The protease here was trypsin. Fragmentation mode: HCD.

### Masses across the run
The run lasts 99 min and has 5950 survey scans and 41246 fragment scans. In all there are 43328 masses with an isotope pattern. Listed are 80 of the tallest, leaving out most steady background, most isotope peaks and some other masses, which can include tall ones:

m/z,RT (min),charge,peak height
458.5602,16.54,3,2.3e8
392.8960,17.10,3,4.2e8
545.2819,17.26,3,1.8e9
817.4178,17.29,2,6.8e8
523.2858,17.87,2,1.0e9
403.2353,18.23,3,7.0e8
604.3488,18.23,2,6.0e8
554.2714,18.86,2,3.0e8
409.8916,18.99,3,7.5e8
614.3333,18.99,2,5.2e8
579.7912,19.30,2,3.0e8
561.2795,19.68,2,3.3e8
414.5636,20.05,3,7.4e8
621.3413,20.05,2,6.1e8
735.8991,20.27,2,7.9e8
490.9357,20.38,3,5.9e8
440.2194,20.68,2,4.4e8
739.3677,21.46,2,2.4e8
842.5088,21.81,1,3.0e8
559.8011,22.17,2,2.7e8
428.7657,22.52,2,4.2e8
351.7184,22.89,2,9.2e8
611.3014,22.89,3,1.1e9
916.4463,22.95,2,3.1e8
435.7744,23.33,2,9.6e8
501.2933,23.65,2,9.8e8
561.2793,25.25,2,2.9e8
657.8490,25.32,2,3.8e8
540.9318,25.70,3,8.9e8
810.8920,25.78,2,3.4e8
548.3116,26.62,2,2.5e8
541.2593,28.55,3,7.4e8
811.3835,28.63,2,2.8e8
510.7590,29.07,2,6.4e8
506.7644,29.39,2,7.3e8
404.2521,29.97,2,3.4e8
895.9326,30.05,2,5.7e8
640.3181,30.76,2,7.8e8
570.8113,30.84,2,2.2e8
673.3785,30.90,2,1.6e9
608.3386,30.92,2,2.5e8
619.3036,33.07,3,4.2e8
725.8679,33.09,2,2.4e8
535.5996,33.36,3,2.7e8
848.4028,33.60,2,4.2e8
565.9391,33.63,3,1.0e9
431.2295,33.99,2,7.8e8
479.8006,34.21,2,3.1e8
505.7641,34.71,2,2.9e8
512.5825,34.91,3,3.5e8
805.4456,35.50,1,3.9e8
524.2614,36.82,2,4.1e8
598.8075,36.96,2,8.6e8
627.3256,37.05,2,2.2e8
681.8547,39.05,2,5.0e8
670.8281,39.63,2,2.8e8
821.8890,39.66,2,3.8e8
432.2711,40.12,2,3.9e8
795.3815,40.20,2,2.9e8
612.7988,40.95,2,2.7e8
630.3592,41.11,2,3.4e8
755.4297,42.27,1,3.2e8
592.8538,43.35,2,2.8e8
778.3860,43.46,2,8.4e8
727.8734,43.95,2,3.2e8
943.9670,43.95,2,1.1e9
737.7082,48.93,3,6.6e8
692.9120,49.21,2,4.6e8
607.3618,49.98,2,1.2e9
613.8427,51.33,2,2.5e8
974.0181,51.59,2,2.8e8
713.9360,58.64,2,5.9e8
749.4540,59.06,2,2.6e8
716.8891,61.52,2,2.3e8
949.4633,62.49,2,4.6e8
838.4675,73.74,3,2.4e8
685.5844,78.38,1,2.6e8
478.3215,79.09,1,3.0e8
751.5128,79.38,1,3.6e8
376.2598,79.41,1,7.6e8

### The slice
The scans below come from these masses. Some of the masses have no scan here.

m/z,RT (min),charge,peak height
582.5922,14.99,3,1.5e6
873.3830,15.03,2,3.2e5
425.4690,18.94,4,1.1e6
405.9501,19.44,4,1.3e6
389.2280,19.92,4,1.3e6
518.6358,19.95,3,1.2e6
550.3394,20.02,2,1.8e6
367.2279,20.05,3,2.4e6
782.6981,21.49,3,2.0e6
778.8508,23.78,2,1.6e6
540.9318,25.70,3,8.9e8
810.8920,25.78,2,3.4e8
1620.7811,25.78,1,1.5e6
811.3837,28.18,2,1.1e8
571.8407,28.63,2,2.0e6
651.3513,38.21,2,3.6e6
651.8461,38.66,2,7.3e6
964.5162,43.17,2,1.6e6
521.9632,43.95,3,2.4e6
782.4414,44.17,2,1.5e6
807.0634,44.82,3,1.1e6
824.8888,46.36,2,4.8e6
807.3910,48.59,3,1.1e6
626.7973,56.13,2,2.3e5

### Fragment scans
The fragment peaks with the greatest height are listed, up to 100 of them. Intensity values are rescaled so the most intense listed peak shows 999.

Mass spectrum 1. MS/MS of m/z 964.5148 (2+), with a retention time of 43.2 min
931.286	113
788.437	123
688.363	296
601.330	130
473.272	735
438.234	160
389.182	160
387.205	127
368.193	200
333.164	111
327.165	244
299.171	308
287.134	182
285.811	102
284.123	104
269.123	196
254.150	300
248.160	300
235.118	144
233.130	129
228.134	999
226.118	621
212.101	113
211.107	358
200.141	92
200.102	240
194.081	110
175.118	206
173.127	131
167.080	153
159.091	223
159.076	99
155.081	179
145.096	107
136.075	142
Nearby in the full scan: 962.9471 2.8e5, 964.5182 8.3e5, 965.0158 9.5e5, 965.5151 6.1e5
Sequence: VQASIAANTWVVSGAPQTK
Assignment confidence: 90%
Alternative assignments: n/a
What each peak is: [(159.08, "internal AS"), (159.09, "W immonium"), (200.10, "internal QA"), (200.14, "a2+"), (211.11, "b2-NH3+"), (226.12, "internal PQ"), (228.13, "b2+"), (248.16, "y2+"), (269.12, "internal QAS-H2O"), (287.13, "internal QAS"), (299.17, "b3+"), (327.17, "internal PQT"), (368.19, "b4-H2O+"), (387.21, "internal TWV"), (473.27, "y4+"), (601.33, "y6+"), (688.36, "y7+")]

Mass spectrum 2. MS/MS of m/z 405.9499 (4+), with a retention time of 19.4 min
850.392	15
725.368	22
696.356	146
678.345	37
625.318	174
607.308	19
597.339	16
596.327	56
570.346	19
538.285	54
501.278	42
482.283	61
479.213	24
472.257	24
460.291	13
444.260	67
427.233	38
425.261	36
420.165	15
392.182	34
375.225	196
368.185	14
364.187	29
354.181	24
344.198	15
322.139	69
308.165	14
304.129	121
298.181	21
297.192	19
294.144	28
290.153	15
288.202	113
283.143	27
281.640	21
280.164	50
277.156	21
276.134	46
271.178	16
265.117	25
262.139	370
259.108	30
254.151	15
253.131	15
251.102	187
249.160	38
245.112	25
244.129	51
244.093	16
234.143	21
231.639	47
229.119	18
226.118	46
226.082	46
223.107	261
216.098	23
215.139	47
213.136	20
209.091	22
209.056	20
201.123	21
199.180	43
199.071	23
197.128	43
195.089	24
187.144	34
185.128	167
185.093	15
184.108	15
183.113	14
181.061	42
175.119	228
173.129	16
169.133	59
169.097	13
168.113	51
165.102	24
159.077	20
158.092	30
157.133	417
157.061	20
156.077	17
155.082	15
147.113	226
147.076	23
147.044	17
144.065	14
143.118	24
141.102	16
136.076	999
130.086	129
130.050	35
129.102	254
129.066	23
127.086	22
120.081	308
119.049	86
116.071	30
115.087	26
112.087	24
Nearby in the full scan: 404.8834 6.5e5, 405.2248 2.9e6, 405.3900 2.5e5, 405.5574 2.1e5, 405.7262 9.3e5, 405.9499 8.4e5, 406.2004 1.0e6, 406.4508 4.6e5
Sequence: FQTLYENENGHIR
Assignment confidence: 99%
Alternative assignments: n/a
What each peak is: [(112.09, "R-NH3 immonium"), (120.08, "F immonium"), (136.08, "Y immonium"), (158.09, "y1-NH3+"), (175.12, "y1+"), (213.14, "y3++"), (259.11, "b2-NH3+"), (271.18, "y2-NH3+"), (276.13, "b2+"), (288.20, "y2+"), (290.15, "y5-NH3++"), (354.18, "y6-H2O++"), (425.26, "y3+"), (472.26, "b4-H2O+"), (482.28, "y4+"), (596.33, "y5+"), (725.37, "y6+")]

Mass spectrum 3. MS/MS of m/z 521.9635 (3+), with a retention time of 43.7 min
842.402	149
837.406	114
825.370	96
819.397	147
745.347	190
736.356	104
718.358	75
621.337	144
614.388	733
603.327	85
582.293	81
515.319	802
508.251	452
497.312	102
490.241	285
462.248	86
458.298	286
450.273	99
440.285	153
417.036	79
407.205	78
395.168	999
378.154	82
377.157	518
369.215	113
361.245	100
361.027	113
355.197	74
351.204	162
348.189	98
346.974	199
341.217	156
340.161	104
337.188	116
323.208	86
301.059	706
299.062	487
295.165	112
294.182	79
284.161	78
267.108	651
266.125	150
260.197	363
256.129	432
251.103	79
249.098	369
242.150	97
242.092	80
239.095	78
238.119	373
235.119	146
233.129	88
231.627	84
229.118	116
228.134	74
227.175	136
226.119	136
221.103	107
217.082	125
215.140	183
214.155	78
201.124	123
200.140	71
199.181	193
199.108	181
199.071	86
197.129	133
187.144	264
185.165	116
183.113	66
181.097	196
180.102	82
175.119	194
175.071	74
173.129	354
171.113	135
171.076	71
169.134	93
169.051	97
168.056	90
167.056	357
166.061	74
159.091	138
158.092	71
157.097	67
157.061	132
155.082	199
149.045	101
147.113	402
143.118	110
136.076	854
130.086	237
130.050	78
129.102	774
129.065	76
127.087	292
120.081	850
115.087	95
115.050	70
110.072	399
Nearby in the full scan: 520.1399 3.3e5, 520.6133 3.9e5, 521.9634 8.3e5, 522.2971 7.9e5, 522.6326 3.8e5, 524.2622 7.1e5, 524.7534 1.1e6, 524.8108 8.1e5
Sequence: EHQIIDTLVGPTLK
Assignment confidence: 99%
Alternative assignments: n/a
What each peak is: [(110.07, "H immonium"), (129.10, "y1-H2O+"), (130.09, "y1-NH3+"), (147.11, "y1+"), (238.12, "internal GPT-H2O"), (249.10, "b2-H2O+"), (256.13, "internal GPT"), (260.20, "y2+"), (267.11, "b2+"), (355.20, "internal VGPT"), (361.25, "y3+"), (369.22, "internal GPTL"), (377.16, "b3-H2O+"), (395.17, "b3+"), (440.29, "y4-H2O+"), (458.30, "y4+"), (490.24, "b4-H2O+"), (497.31, "y5-H2O+"), (508.25, "b4+"), (515.32, "y5+"), (603.33, "b5-H2O+"), (614.39, "y6+"), (621.34, "b5+"), (718.36, "b6-H2O+"), (736.36, "b6+"), (819.40, "b7-H2O+"), (837.41, "b7+")]

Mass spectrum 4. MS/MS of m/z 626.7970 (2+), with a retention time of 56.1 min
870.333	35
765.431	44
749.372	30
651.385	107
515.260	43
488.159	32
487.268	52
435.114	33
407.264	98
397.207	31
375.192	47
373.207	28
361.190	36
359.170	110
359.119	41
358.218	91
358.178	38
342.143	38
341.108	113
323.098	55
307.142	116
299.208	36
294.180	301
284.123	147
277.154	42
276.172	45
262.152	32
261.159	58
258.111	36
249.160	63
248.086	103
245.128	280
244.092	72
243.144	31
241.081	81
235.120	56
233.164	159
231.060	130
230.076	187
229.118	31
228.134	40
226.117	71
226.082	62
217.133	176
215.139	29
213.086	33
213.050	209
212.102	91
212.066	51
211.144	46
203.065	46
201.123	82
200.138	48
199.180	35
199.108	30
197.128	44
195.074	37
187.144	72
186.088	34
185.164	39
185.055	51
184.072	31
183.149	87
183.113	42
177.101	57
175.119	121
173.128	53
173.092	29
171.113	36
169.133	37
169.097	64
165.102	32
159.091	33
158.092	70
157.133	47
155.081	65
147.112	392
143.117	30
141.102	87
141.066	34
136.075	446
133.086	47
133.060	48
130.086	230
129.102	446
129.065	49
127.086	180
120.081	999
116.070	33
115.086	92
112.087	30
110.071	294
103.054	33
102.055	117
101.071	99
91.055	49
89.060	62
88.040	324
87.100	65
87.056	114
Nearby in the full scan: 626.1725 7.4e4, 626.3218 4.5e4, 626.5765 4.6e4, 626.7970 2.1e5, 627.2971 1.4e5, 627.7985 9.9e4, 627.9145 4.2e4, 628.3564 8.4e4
Sequence: (+27.99)-SDQENPFIFK
Assignment confidence: 85%
Alternative assignments: something else - 15%
What each peak is: [(87.06, "N immonium"), (88.04, "a1+"), (101.07, "Q immonium"), (102.06, "E immonium"), (120.08, "F immonium"), (129.10, "y1-H2O+"), (130.09, "y1-NH3+"), (147.11, "y1+"), (203.07, "a2+"), (213.05, "b2-H2O+"), (231.06, "b2+"), (276.17, "y2-H2O+"), (277.15, "y2-NH3+"), (294.18, "y2+"), (341.11, "b3-H2O+"), (359.12, "b3+"), (359.17, "internal NPF"), (407.26, "y3+"), (488.16, "b4+"), (651.39, "y5+"), (765.43, "y6+")]

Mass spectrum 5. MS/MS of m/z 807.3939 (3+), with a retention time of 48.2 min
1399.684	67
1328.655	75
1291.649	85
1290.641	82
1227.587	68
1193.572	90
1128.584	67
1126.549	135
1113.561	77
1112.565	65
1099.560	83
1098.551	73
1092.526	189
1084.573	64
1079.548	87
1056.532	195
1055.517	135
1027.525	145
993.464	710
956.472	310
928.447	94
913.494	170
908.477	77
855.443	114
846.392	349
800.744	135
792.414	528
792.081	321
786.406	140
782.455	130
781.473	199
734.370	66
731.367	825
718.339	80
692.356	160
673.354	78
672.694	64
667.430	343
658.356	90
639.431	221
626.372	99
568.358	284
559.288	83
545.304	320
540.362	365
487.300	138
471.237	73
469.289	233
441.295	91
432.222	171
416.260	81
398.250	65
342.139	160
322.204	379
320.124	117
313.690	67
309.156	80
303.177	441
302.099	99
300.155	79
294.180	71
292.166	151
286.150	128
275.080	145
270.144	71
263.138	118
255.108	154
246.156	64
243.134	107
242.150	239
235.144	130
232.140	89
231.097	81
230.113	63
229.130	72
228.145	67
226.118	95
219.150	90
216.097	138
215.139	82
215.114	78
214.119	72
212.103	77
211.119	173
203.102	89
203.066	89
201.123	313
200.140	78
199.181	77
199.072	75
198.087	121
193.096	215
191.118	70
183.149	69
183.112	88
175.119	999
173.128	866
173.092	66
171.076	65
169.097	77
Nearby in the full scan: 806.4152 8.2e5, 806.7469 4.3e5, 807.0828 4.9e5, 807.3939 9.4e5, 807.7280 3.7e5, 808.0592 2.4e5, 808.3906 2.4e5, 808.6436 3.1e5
Sequence: ARLQVVNC(+57.02)N(+0.98)GNTVFDGELEAGR
Assignment confidence: 80%
Alternative assignments: ARLQVVN(+0.98)C(+57.02)NGNTVFDGELEAGR - 15%
The peaks do not settle the modification site.
What each peak is (top candidate): [(175.12, "y1+"), (211.12, "b2-NH3+"), (215.11, "y2-NH3+"), (228.15, "b2+"), (232.14, "y2+"), (235.14, "b4++"), (286.15, "y3-NH3+"), (300.16, "internal GEL"), (302.10, "internal DGE"), (303.18, "y3+"), (320.12, "internal FDG"), (398.25, "internal RLQ"), (432.22, "y4+"), (441.30, "a4+"), (469.29, "b4+"), (540.36, "a5+"), (545.30, "y5+"), (568.36, "b5+"), (639.43, "a6+"), (667.43, "b6+"), (731.37, "y7+"), (781.47, "b7+"), (846.39, "y8+"), (993.46, "y9+"), (1056.53, "b9+"), (1092.53, "y10+"), (1113.56, "b10+"), (1193.57, "y11+"), (1227.59, "b11+"), (1328.66, "b12+")]

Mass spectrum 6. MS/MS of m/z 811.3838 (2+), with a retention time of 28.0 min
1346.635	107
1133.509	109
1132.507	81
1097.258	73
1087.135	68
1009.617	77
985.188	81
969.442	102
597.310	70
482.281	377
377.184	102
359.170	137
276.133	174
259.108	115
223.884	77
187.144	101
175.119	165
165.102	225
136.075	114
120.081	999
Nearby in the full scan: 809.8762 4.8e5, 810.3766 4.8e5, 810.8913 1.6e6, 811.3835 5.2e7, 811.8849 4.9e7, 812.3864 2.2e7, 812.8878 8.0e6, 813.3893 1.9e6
Against scan 2, this peptide measures about 0.98 Da heavier. Shared peaks include scan 2's b2+, y1+ and y4+. Moved by the same mass: scan 2's y5+ to 597.31.
Sequence: FQTLYENEN(+0.98)GHIR
Assignment confidence: 98%
Alternative assignments: n/a
What each peak is: [(120.08, "F immonium"), (136.08, "Y immonium"), (175.12, "y1+"), (259.11, "b2-NH3+"), (276.13, "b2+"), (359.17, "b3-H2O+"), (377.18, "b3+"), (482.28, "y4+"), (597.31, "y5+"), (969.44, "y8+"), (1132.51, "y9+"), (1133.51, "y9+ 13C"), (1346.64, "y11+")]

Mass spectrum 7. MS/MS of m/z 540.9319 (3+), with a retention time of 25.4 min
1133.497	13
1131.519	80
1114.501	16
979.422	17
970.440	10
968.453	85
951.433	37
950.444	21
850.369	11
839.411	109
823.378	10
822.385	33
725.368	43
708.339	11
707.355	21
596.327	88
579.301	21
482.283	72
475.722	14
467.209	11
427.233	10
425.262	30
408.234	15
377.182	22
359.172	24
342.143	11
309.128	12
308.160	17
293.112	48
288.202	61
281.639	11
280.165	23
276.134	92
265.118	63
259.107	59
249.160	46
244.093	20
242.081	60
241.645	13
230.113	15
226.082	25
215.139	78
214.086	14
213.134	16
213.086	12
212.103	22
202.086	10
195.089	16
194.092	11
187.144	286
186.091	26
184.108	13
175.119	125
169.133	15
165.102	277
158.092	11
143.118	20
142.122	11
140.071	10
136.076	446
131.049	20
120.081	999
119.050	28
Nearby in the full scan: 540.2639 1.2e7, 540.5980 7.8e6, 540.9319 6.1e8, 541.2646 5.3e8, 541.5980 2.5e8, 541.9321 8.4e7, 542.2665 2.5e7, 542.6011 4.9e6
The same neutral mass as scan 2, at another charge, but 6 min later. The peaks in common include scan 2's b2+, y1+, y2+, y3+, y3++, y4+, y5+ and y6+.
Sequence: FQTLYENENGHIR
Assignment confidence: 99%
Alternative assignments: n/a
What each peak is: [(120.08, "F immonium"), (136.08, "Y immonium"), (158.09, "y1-NH3+"), (175.12, "y1+"), (187.14, "internal TL-CO"), (195.09, "internal GH"), (212.10, "internal QT-H2O"), (213.13, "y3++"), (215.14, "internal TL"), (226.08, "internal EN-H2O"), (230.11, "internal QT"), (241.65, "y4++"), (244.09, "internal EN"), (259.11, "b2-NH3+"), (265.12, "internal YE-CO"), (276.13, "b2+"), (288.20, "y2+"), (293.11, "internal YE"), (309.13, "internal NGH"), (359.17, "b3-H2O+"), (377.18, "b3+"), (408.23, "y3-NH3+"), (425.26, "y3+"), (475.72, "y8-H2O++"), (482.28, "y4+"), (579.30, "y5-NH3+"), (596.33, "y5+"), (707.36, "y6-H2O+"), (708.34, "y6-NH3+"), (725.37, "y6+"), (822.39, "y7-NH3+"), (839.41, "y7+"), (950.44, "y8-H2O+"), (951.43, "y8-NH3+"), (968.45, "y8+"), (1131.52, "y9+")]

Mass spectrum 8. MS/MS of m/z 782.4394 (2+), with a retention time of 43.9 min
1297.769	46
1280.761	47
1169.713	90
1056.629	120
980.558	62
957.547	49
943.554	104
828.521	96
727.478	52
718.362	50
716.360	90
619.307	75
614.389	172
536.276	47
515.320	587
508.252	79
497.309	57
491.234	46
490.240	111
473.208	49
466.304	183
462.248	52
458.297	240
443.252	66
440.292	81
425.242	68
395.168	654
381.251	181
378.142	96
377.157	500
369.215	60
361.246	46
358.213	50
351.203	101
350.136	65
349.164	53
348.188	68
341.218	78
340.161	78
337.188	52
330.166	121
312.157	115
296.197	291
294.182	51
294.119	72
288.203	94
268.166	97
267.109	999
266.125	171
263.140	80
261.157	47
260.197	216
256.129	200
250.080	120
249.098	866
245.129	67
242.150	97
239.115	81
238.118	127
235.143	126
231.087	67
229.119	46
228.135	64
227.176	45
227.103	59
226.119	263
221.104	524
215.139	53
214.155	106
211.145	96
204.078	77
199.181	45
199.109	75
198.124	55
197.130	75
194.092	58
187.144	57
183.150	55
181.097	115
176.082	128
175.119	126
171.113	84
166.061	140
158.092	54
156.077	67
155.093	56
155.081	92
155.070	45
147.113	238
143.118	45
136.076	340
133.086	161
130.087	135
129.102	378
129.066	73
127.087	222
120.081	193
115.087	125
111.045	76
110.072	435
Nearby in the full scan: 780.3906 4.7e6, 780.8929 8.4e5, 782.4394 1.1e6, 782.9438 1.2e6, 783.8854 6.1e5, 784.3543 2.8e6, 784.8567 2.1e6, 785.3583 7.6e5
The same neutral mass as scan 3, in a different charge state and at about the same time. Recurring here: that scan's b3+, b4+, y1+, y2+, y3+, y4+, y5+ and y6+.
Sequence: EHQIIDTLVGPTLK
Assignment confidence: 99%
Alternative assignments: n/a
What each peak is: [(110.07, "H immonium"), (127.09, "internal GP-CO"), (129.10, "y1-H2O+"), (130.09, "y1-NH3+"), (147.11, "y1+"), (155.08, "internal GP"), (171.11, "internal PT-CO"), (181.10, "internal PT-H2O"), (187.14, "internal TL-CO"), (197.13, "internal TL-H2O"), (199.11, "internal PT"), (199.18, "internal II-CO"), (214.16, "internal QI-CO"), (215.14, "internal TL"), (227.18, "internal II"), (229.12, "internal ID"), (238.12, "internal GPT-H2O"), (239.12, "a2+"), (242.15, "internal QI"), (249.10, "b2-H2O+"), (256.13, "internal GPT"), (260.20, "y2+"), (266.13, "internal HQ"), (267.11, "b2+"), (312.16, "internal IDT-H2O"), (330.17, "internal IDT"), (361.25, "y3+"), (369.22, "internal GPTL"), (377.16, "b3-H2O+"), (378.14, "b3-NH3+"), (395.17, "b3+"), (440.29, "y4-H2O+"), (443.25, "internal IIDT"), (458.30, "y4+"), (490.24, "b4-H2O+"), (497.31, "y5-H2O+"), (508.25, "b4+"), (515.32, "y5+"), (614.39, "y6+"), (727.48, "y7+"), (828.52, "y8+"), (943.55, "y9+"), (1056.63, "y10+"), (1169.71, "y11+"), (1297.77, "y12+")]

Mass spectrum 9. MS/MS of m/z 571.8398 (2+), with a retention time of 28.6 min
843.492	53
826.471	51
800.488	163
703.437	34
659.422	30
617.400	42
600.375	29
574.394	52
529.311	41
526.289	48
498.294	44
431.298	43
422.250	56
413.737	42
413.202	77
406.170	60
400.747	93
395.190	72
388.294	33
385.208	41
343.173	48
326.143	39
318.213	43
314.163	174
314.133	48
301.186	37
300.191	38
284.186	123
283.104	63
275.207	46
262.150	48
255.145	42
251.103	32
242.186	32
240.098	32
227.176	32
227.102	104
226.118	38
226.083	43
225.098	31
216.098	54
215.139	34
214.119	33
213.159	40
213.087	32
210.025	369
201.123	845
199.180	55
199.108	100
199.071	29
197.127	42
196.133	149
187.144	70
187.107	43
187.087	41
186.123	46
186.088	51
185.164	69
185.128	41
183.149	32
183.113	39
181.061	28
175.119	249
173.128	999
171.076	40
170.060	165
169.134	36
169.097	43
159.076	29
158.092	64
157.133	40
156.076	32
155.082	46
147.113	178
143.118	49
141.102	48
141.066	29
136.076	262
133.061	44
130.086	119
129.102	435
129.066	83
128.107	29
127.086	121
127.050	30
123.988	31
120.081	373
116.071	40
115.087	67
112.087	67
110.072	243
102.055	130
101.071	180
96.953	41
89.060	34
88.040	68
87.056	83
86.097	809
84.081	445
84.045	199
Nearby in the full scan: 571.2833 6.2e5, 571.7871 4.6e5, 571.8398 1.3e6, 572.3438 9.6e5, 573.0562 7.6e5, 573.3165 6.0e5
Sequence: TVVPESVLK(+43.01)K
Assignment confidence: 90%
Alternative assignments: n/a
What each peak is: [(84.05, "E-H2O immonium"), (84.08, "K-NH3 immonium"), (86.10, "L/I immonium"), (102.06, "E immonium"), (129.10, "y1-H2O+"), (130.09, "y1-NH3+"), (147.11, "y1+"), (173.13, "a2+"), (183.11, "b2-H2O+"), (201.12, "b2+"), (300.19, "b3+"), (301.19, "y2-NH3+"), (314.13, "internal PES"), (318.21, "y2+"), (413.20, "internal VPES"), (413.74, "y7-NH3++"), (422.25, "y7++"), (431.30, "y3+"), (498.29, "a5+"), (526.29, "b5+"), (600.38, "y5-NH3+"), (617.40, "y5+"), (826.47, "y7-NH3+"), (843.49, "y7+")]

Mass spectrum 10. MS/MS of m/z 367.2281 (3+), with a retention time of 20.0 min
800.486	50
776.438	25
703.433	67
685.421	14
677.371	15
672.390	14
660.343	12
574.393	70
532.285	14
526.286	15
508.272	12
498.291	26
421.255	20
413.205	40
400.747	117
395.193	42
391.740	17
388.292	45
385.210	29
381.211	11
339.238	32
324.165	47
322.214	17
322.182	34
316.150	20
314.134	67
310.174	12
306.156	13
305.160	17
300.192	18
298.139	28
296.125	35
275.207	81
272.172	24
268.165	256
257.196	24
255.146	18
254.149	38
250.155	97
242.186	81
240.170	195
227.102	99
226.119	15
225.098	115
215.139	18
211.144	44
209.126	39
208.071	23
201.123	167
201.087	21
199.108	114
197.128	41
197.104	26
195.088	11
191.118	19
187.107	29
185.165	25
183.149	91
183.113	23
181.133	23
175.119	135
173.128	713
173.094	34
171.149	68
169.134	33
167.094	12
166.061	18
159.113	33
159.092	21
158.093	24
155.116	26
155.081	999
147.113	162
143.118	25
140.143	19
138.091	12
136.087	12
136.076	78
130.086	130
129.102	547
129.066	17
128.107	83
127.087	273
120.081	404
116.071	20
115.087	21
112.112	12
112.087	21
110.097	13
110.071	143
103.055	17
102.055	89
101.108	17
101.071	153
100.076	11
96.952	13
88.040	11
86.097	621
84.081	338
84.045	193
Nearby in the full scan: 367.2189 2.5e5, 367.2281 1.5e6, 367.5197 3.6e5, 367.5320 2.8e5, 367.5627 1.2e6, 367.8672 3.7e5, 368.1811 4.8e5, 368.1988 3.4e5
Against scan 9, the neutral mass is about 43.00 Da lighter. Shared peaks include that scan's b2+, b3+, b5+ and y1+. Shifted by that mass, divided by the ion's charge: that scan's y2+ to 275.21, y3+ to 388.29, y5+ to 574.39, y7+ to 800.49, y7++ to 400.75.
Sequence: TVVPESVLKK
Assignment confidence: 99%
Alternative assignments: n/a
What each peak is: [(84.05, "E-H2O immonium"), (84.08, "K-NH3 immonium"), (86.10, "L/I immonium"), (101.11, "K immonium"), (102.06, "E immonium"), (129.10, "y1-H2O+"), (130.09, "y1-NH3+"), (147.11, "y1+"), (173.13, "a2+"), (183.11, "b2-H2O+"), (201.12, "b2+"), (257.20, "y2-H2O+"), (275.21, "y2+"), (296.13, "internal PES-H2O"), (298.14, "internal ESV-H2O"), (300.19, "b3+"), (314.13, "internal PES"), (316.15, "internal ESV"), (388.29, "y3+"), (391.74, "y7-H2O++"), (400.75, "y7++"), (413.21, "internal VPES"), (498.29, "a5+"), (508.27, "b5-H2O+"), (526.29, "b5+"), (574.39, "y5+"), (685.42, "y6-H2O+"), (703.43, "y6+"), (800.49, "y7+")]

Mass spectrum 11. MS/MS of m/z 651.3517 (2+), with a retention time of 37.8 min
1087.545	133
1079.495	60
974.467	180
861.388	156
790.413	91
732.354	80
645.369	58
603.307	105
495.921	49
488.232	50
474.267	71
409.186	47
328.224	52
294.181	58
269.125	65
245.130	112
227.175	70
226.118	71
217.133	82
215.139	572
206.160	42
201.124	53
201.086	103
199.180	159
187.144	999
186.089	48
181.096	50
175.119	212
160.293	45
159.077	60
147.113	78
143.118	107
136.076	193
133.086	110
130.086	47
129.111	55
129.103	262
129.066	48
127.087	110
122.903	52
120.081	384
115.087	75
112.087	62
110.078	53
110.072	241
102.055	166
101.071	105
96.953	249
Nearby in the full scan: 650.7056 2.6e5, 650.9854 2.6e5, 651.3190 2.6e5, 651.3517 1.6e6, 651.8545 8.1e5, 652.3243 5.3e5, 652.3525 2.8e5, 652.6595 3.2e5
Sequence: TLILEEERVEA
Assignment confidence: 95%
Alternative assignments: n/a
What each peak is: [(102.06, "E immonium"), (112.09, "R-NH3 immonium"), (187.14, "a2+"), (201.09, "y2-H2O+"), (215.14, "b2+"), (328.22, "b3+"), (474.27, "y4+"), (603.31, "y5+"), (732.35, "y6+"), (861.39, "y7+"), (974.47, "y8+"), (1087.55, "y9+")]

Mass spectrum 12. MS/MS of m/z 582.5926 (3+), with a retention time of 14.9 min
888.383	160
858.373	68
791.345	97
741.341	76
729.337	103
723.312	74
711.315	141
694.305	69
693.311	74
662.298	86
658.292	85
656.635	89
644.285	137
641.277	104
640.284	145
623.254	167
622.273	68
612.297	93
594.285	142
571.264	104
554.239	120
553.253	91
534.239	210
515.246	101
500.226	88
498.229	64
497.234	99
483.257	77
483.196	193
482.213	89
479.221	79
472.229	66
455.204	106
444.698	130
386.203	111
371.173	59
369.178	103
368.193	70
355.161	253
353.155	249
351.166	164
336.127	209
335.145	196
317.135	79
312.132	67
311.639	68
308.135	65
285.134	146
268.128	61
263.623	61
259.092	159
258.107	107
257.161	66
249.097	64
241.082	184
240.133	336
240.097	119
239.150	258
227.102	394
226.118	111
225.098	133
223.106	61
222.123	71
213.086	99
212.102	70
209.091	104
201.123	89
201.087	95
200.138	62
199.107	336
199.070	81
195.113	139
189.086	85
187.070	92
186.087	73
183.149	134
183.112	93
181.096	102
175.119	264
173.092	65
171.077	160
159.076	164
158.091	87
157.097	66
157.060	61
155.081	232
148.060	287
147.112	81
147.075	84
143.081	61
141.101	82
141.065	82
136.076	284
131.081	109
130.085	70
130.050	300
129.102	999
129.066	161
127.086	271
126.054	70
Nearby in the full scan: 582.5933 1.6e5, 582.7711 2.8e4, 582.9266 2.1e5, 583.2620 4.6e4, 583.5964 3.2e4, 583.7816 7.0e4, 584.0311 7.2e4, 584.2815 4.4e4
Sequence: QSHFASAEPEQKEEE
Assignment confidence: 99%
Alternative assignments: n/a
What each peak is: [(130.05, "y1-H2O+"), (148.06, "y1+"), (199.07, "b2-NH3+"), (259.09, "y2-H2O+"), (335.15, "b3-H2O+"), (336.13, "b3-NH3+"), (353.16, "b3+"), (355.16, "internal PEQ"), (368.19, "internal EQK-H2O"), (386.20, "internal EQK"), (444.70, "y7++"), (472.23, "a4+"), (482.21, "b4-H2O+"), (483.20, "b4-NH3+"), (483.26, "internal PEQK"), (500.23, "b4+"), (515.25, "internal EQKE"), (534.24, "y4+"), (553.25, "b5-H2O+"), (554.24, "b5-NH3+"), (571.26, "b5+"), (612.30, "internal PEQKE"), (640.28, "b6-H2O+"), (641.28, "b6-NH3+"), (644.29, "y5-H2O+"), (658.29, "b6+"), (662.30, "y5+"), (711.32, "b7-H2O+"), (729.34, "b7+"), (741.34, "internal PEQKEE"), (791.35, "y6+"), (858.37, "b8+"), (888.38, "y7+")]

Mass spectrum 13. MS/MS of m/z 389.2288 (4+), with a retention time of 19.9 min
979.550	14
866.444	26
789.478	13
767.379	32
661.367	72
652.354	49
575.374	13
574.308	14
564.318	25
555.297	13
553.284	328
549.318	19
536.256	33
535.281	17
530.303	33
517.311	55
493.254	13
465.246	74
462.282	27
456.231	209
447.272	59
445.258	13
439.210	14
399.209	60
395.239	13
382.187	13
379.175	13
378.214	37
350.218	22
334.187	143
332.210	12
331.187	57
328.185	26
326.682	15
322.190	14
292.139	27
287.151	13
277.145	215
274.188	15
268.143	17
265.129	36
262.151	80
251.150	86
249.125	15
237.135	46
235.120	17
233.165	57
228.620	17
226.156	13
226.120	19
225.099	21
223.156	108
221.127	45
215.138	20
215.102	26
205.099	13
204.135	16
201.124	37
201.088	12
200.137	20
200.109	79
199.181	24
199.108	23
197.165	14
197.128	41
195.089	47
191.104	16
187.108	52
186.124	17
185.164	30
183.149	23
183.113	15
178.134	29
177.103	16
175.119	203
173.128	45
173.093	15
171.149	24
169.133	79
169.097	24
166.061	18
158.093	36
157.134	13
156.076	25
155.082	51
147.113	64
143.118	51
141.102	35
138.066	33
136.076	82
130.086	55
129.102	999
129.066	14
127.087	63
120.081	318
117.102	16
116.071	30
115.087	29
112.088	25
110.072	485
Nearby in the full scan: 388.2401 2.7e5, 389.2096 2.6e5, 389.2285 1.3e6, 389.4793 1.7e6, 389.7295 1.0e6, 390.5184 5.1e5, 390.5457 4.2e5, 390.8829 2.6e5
Sequence: IKPVHIVDVPGHSR
Assignment confidence: 95%
Alternative assignments: n/a
What each peak is: [(110.07, "H immonium"), (112.09, "R-NH3 immonium"), (158.09, "y1-NH3+"), (175.12, "y1+"), (191.10, "y3-H2O++"), (200.11, "y3++"), (228.62, "y4++"), (262.15, "y2+"), (268.14, "y5-H2O++"), (277.15, "y5++"), (292.14, "internal PGH"), (326.68, "y6++"), (328.19, "internal IVD"), (334.19, "internal PVH"), (350.22, "internal VHI"), (379.18, "internal PGHS"), (382.19, "y3-NH3+"), (399.21, "y3+"), (439.21, "y4-NH3+"), (447.27, "internal PVHI"), (456.23, "y4+"), (462.28, "internal KPVH"), (465.25, "internal HIVD"), (536.26, "y5-NH3+"), (553.28, "y5+"), (652.35, "y6+"), (661.37, "internal PVHIVD"), (767.38, "y7+"), (866.44, "y8+")]

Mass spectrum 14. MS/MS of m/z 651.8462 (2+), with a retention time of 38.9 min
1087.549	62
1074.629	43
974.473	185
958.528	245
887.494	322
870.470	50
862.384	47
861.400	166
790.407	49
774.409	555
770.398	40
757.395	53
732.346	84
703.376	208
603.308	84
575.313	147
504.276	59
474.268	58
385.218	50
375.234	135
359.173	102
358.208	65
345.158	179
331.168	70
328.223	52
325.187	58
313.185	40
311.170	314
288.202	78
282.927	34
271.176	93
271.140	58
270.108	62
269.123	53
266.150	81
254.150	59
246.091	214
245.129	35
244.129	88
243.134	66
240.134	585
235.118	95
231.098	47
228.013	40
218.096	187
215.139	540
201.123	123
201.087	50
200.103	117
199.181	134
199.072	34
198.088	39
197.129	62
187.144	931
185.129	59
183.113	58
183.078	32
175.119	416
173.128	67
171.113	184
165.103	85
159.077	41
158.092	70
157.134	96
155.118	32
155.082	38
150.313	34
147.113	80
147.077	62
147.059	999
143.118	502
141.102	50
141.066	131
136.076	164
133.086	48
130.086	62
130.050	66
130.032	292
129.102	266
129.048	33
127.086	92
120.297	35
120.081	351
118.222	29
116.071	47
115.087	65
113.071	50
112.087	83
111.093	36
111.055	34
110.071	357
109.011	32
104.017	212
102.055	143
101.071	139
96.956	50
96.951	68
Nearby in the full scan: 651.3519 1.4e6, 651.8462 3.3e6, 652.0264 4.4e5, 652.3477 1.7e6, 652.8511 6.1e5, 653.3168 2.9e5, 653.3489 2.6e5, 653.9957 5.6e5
Sequence: TLILEEERVEA picked at isotope +1
Assignment confidence: 70%
Alternative assignments: something else - 30%
What each peak is: [(102.06, "E immonium"), (112.09, "R-NH3 immonium"), (187.14, "a2+"), (197.13, "b2-H2O+"), (201.09, "y2-H2O+"), (215.14, "b2+"), (328.22, "b3+"), (474.27, "y4+"), (603.31, "y5+"), (732.35, "y6+"), (861.40, "y7+"), (974.47, "y8+"), (1087.55, "y9+")]

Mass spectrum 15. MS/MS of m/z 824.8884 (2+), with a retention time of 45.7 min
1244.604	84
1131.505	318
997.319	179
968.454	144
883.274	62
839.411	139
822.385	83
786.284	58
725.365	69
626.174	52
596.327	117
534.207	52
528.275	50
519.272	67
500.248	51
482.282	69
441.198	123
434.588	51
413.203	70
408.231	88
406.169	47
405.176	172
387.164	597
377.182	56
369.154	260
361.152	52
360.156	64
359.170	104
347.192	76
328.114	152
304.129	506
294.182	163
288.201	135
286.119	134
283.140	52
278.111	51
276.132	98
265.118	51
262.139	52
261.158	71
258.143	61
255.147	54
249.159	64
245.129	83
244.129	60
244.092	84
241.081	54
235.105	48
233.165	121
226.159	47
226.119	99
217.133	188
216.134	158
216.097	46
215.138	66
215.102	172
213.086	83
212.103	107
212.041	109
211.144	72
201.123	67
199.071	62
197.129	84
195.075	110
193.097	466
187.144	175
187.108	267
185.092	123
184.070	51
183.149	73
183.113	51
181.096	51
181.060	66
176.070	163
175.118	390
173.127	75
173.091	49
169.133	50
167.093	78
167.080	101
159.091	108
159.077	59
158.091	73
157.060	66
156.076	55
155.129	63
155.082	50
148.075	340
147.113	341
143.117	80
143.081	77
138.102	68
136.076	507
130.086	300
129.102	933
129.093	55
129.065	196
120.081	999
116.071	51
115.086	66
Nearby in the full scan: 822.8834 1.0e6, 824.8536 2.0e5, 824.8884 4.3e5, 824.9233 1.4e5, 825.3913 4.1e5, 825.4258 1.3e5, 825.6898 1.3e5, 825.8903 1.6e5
Relative to scan 7, this peptide measures about 27.99 Da heavier. Shared peaks include that scan's y1+, y2+, y4+, y5+, y6+, y7+, y8+ and y9+. Moved by the same mass: scan 7's b2+ to 304.13, b3+ to 405.18.
Sequence: (+27.99)-FQTLYENENGHIR
Assignment confidence: 90%
Alternative assignments: n/a
What each peak is: [(120.08, "F immonium"), (136.08, "Y immonium"), (148.08, "a1+"), (158.09, "y1-NH3+"), (175.12, "y1+"), (176.07, "b1+"), (276.13, "a2+"), (286.12, "b2-H2O+"), (288.20, "y2+"), (304.13, "b2+"), (377.18, "a3+"), (387.16, "b3-H2O+"), (405.18, "b3+"), (408.23, "y3-NH3+"), (482.28, "y4+"), (500.25, "b4-H2O+"), (596.33, "y5+"), (725.37, "y6+"), (822.39, "y7-NH3+"), (839.41, "y7+"), (968.45, "y8+"), (1131.51, "y9+"), (1244.60, "y10+")]

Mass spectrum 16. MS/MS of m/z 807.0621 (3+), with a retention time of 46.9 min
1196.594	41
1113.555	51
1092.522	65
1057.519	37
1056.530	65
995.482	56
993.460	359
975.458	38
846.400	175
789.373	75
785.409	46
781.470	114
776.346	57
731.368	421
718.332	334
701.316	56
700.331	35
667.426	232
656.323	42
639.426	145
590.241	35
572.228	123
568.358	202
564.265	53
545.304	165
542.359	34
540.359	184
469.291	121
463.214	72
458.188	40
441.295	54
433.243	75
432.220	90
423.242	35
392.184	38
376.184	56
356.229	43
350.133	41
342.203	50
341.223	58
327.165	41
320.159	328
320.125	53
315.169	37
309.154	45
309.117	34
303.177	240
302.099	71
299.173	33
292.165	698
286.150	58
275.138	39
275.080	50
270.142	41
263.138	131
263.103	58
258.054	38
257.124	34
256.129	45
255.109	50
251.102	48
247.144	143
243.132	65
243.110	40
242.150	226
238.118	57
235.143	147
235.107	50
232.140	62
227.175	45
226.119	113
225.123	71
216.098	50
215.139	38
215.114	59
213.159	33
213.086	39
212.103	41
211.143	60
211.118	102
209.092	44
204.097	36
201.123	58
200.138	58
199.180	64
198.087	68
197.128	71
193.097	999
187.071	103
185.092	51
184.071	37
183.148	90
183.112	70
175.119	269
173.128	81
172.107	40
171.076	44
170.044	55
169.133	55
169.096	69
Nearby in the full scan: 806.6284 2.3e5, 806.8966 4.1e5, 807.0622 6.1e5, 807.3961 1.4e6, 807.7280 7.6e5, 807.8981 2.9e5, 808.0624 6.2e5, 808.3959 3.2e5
Sequence: ARLQVVNC(+57.02)NGNTVFDGELEAGR
Assignment confidence: 99%
Alternative assignments: n/a
What each peak is: [(175.12, "y1+"), (211.12, "b2-NH3+"), (215.11, "y2-NH3+"), (232.14, "y2+"), (235.14, "b4++"), (286.15, "y3-NH3+"), (302.10, "internal DGE"), (303.18, "y3+"), (320.13, "internal FDG"), (341.22, "b3+"), (432.22, "y4+"), (441.30, "a4+"), (469.29, "b4+"), (540.36, "a5+"), (545.30, "y5+"), (568.36, "b5+"), (639.43, "a6+"), (667.43, "b6+"), (731.37, "y7+"), (781.47, "b7+"), (846.40, "y8+"), (975.46, "y9-H2O+"), (993.46, "y9+"), (1092.52, "y10+")]

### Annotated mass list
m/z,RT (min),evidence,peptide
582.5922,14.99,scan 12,QSHFASAEPEQKEEE
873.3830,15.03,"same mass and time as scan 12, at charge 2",QSHFASAEPEQKEEE
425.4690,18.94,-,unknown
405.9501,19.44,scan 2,FQTLYENENGHIR
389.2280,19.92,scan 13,IKPVHIVDVPGHSR
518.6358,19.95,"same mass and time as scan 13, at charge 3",IKPVHIVDVPGHSR
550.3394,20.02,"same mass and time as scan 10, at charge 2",TVVPESVLKK
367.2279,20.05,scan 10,TVVPESVLKK
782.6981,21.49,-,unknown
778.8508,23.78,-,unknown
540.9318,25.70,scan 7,FQTLYENENGHIR
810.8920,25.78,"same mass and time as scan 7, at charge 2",FQTLYENENGHIR
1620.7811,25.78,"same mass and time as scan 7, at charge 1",FQTLYENENGHIR
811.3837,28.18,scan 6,FQTLYENEN(+0.98)GHIR
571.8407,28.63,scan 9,TVVPESVLK(+43.01)K
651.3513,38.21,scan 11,TLILEEERVEA
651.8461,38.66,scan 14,TLILEEERVEA picked at isotope +1 (uncertain)
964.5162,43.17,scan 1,VQASIAANTWVVSGAPQTK
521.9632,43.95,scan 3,EHQIIDTLVGPTLK
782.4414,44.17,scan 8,EHQIIDTLVGPTLK
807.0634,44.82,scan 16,ARLQVVNC(+57.02)NGNTVFDGELEAGR
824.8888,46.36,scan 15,(+27.99)-FQTLYENENGHIR
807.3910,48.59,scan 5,ARLQVVNC(+57.02)N(+0.98)GNTVFDGELEAGR (site uncertain)
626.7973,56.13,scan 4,(+27.99)-SDQENPFIFK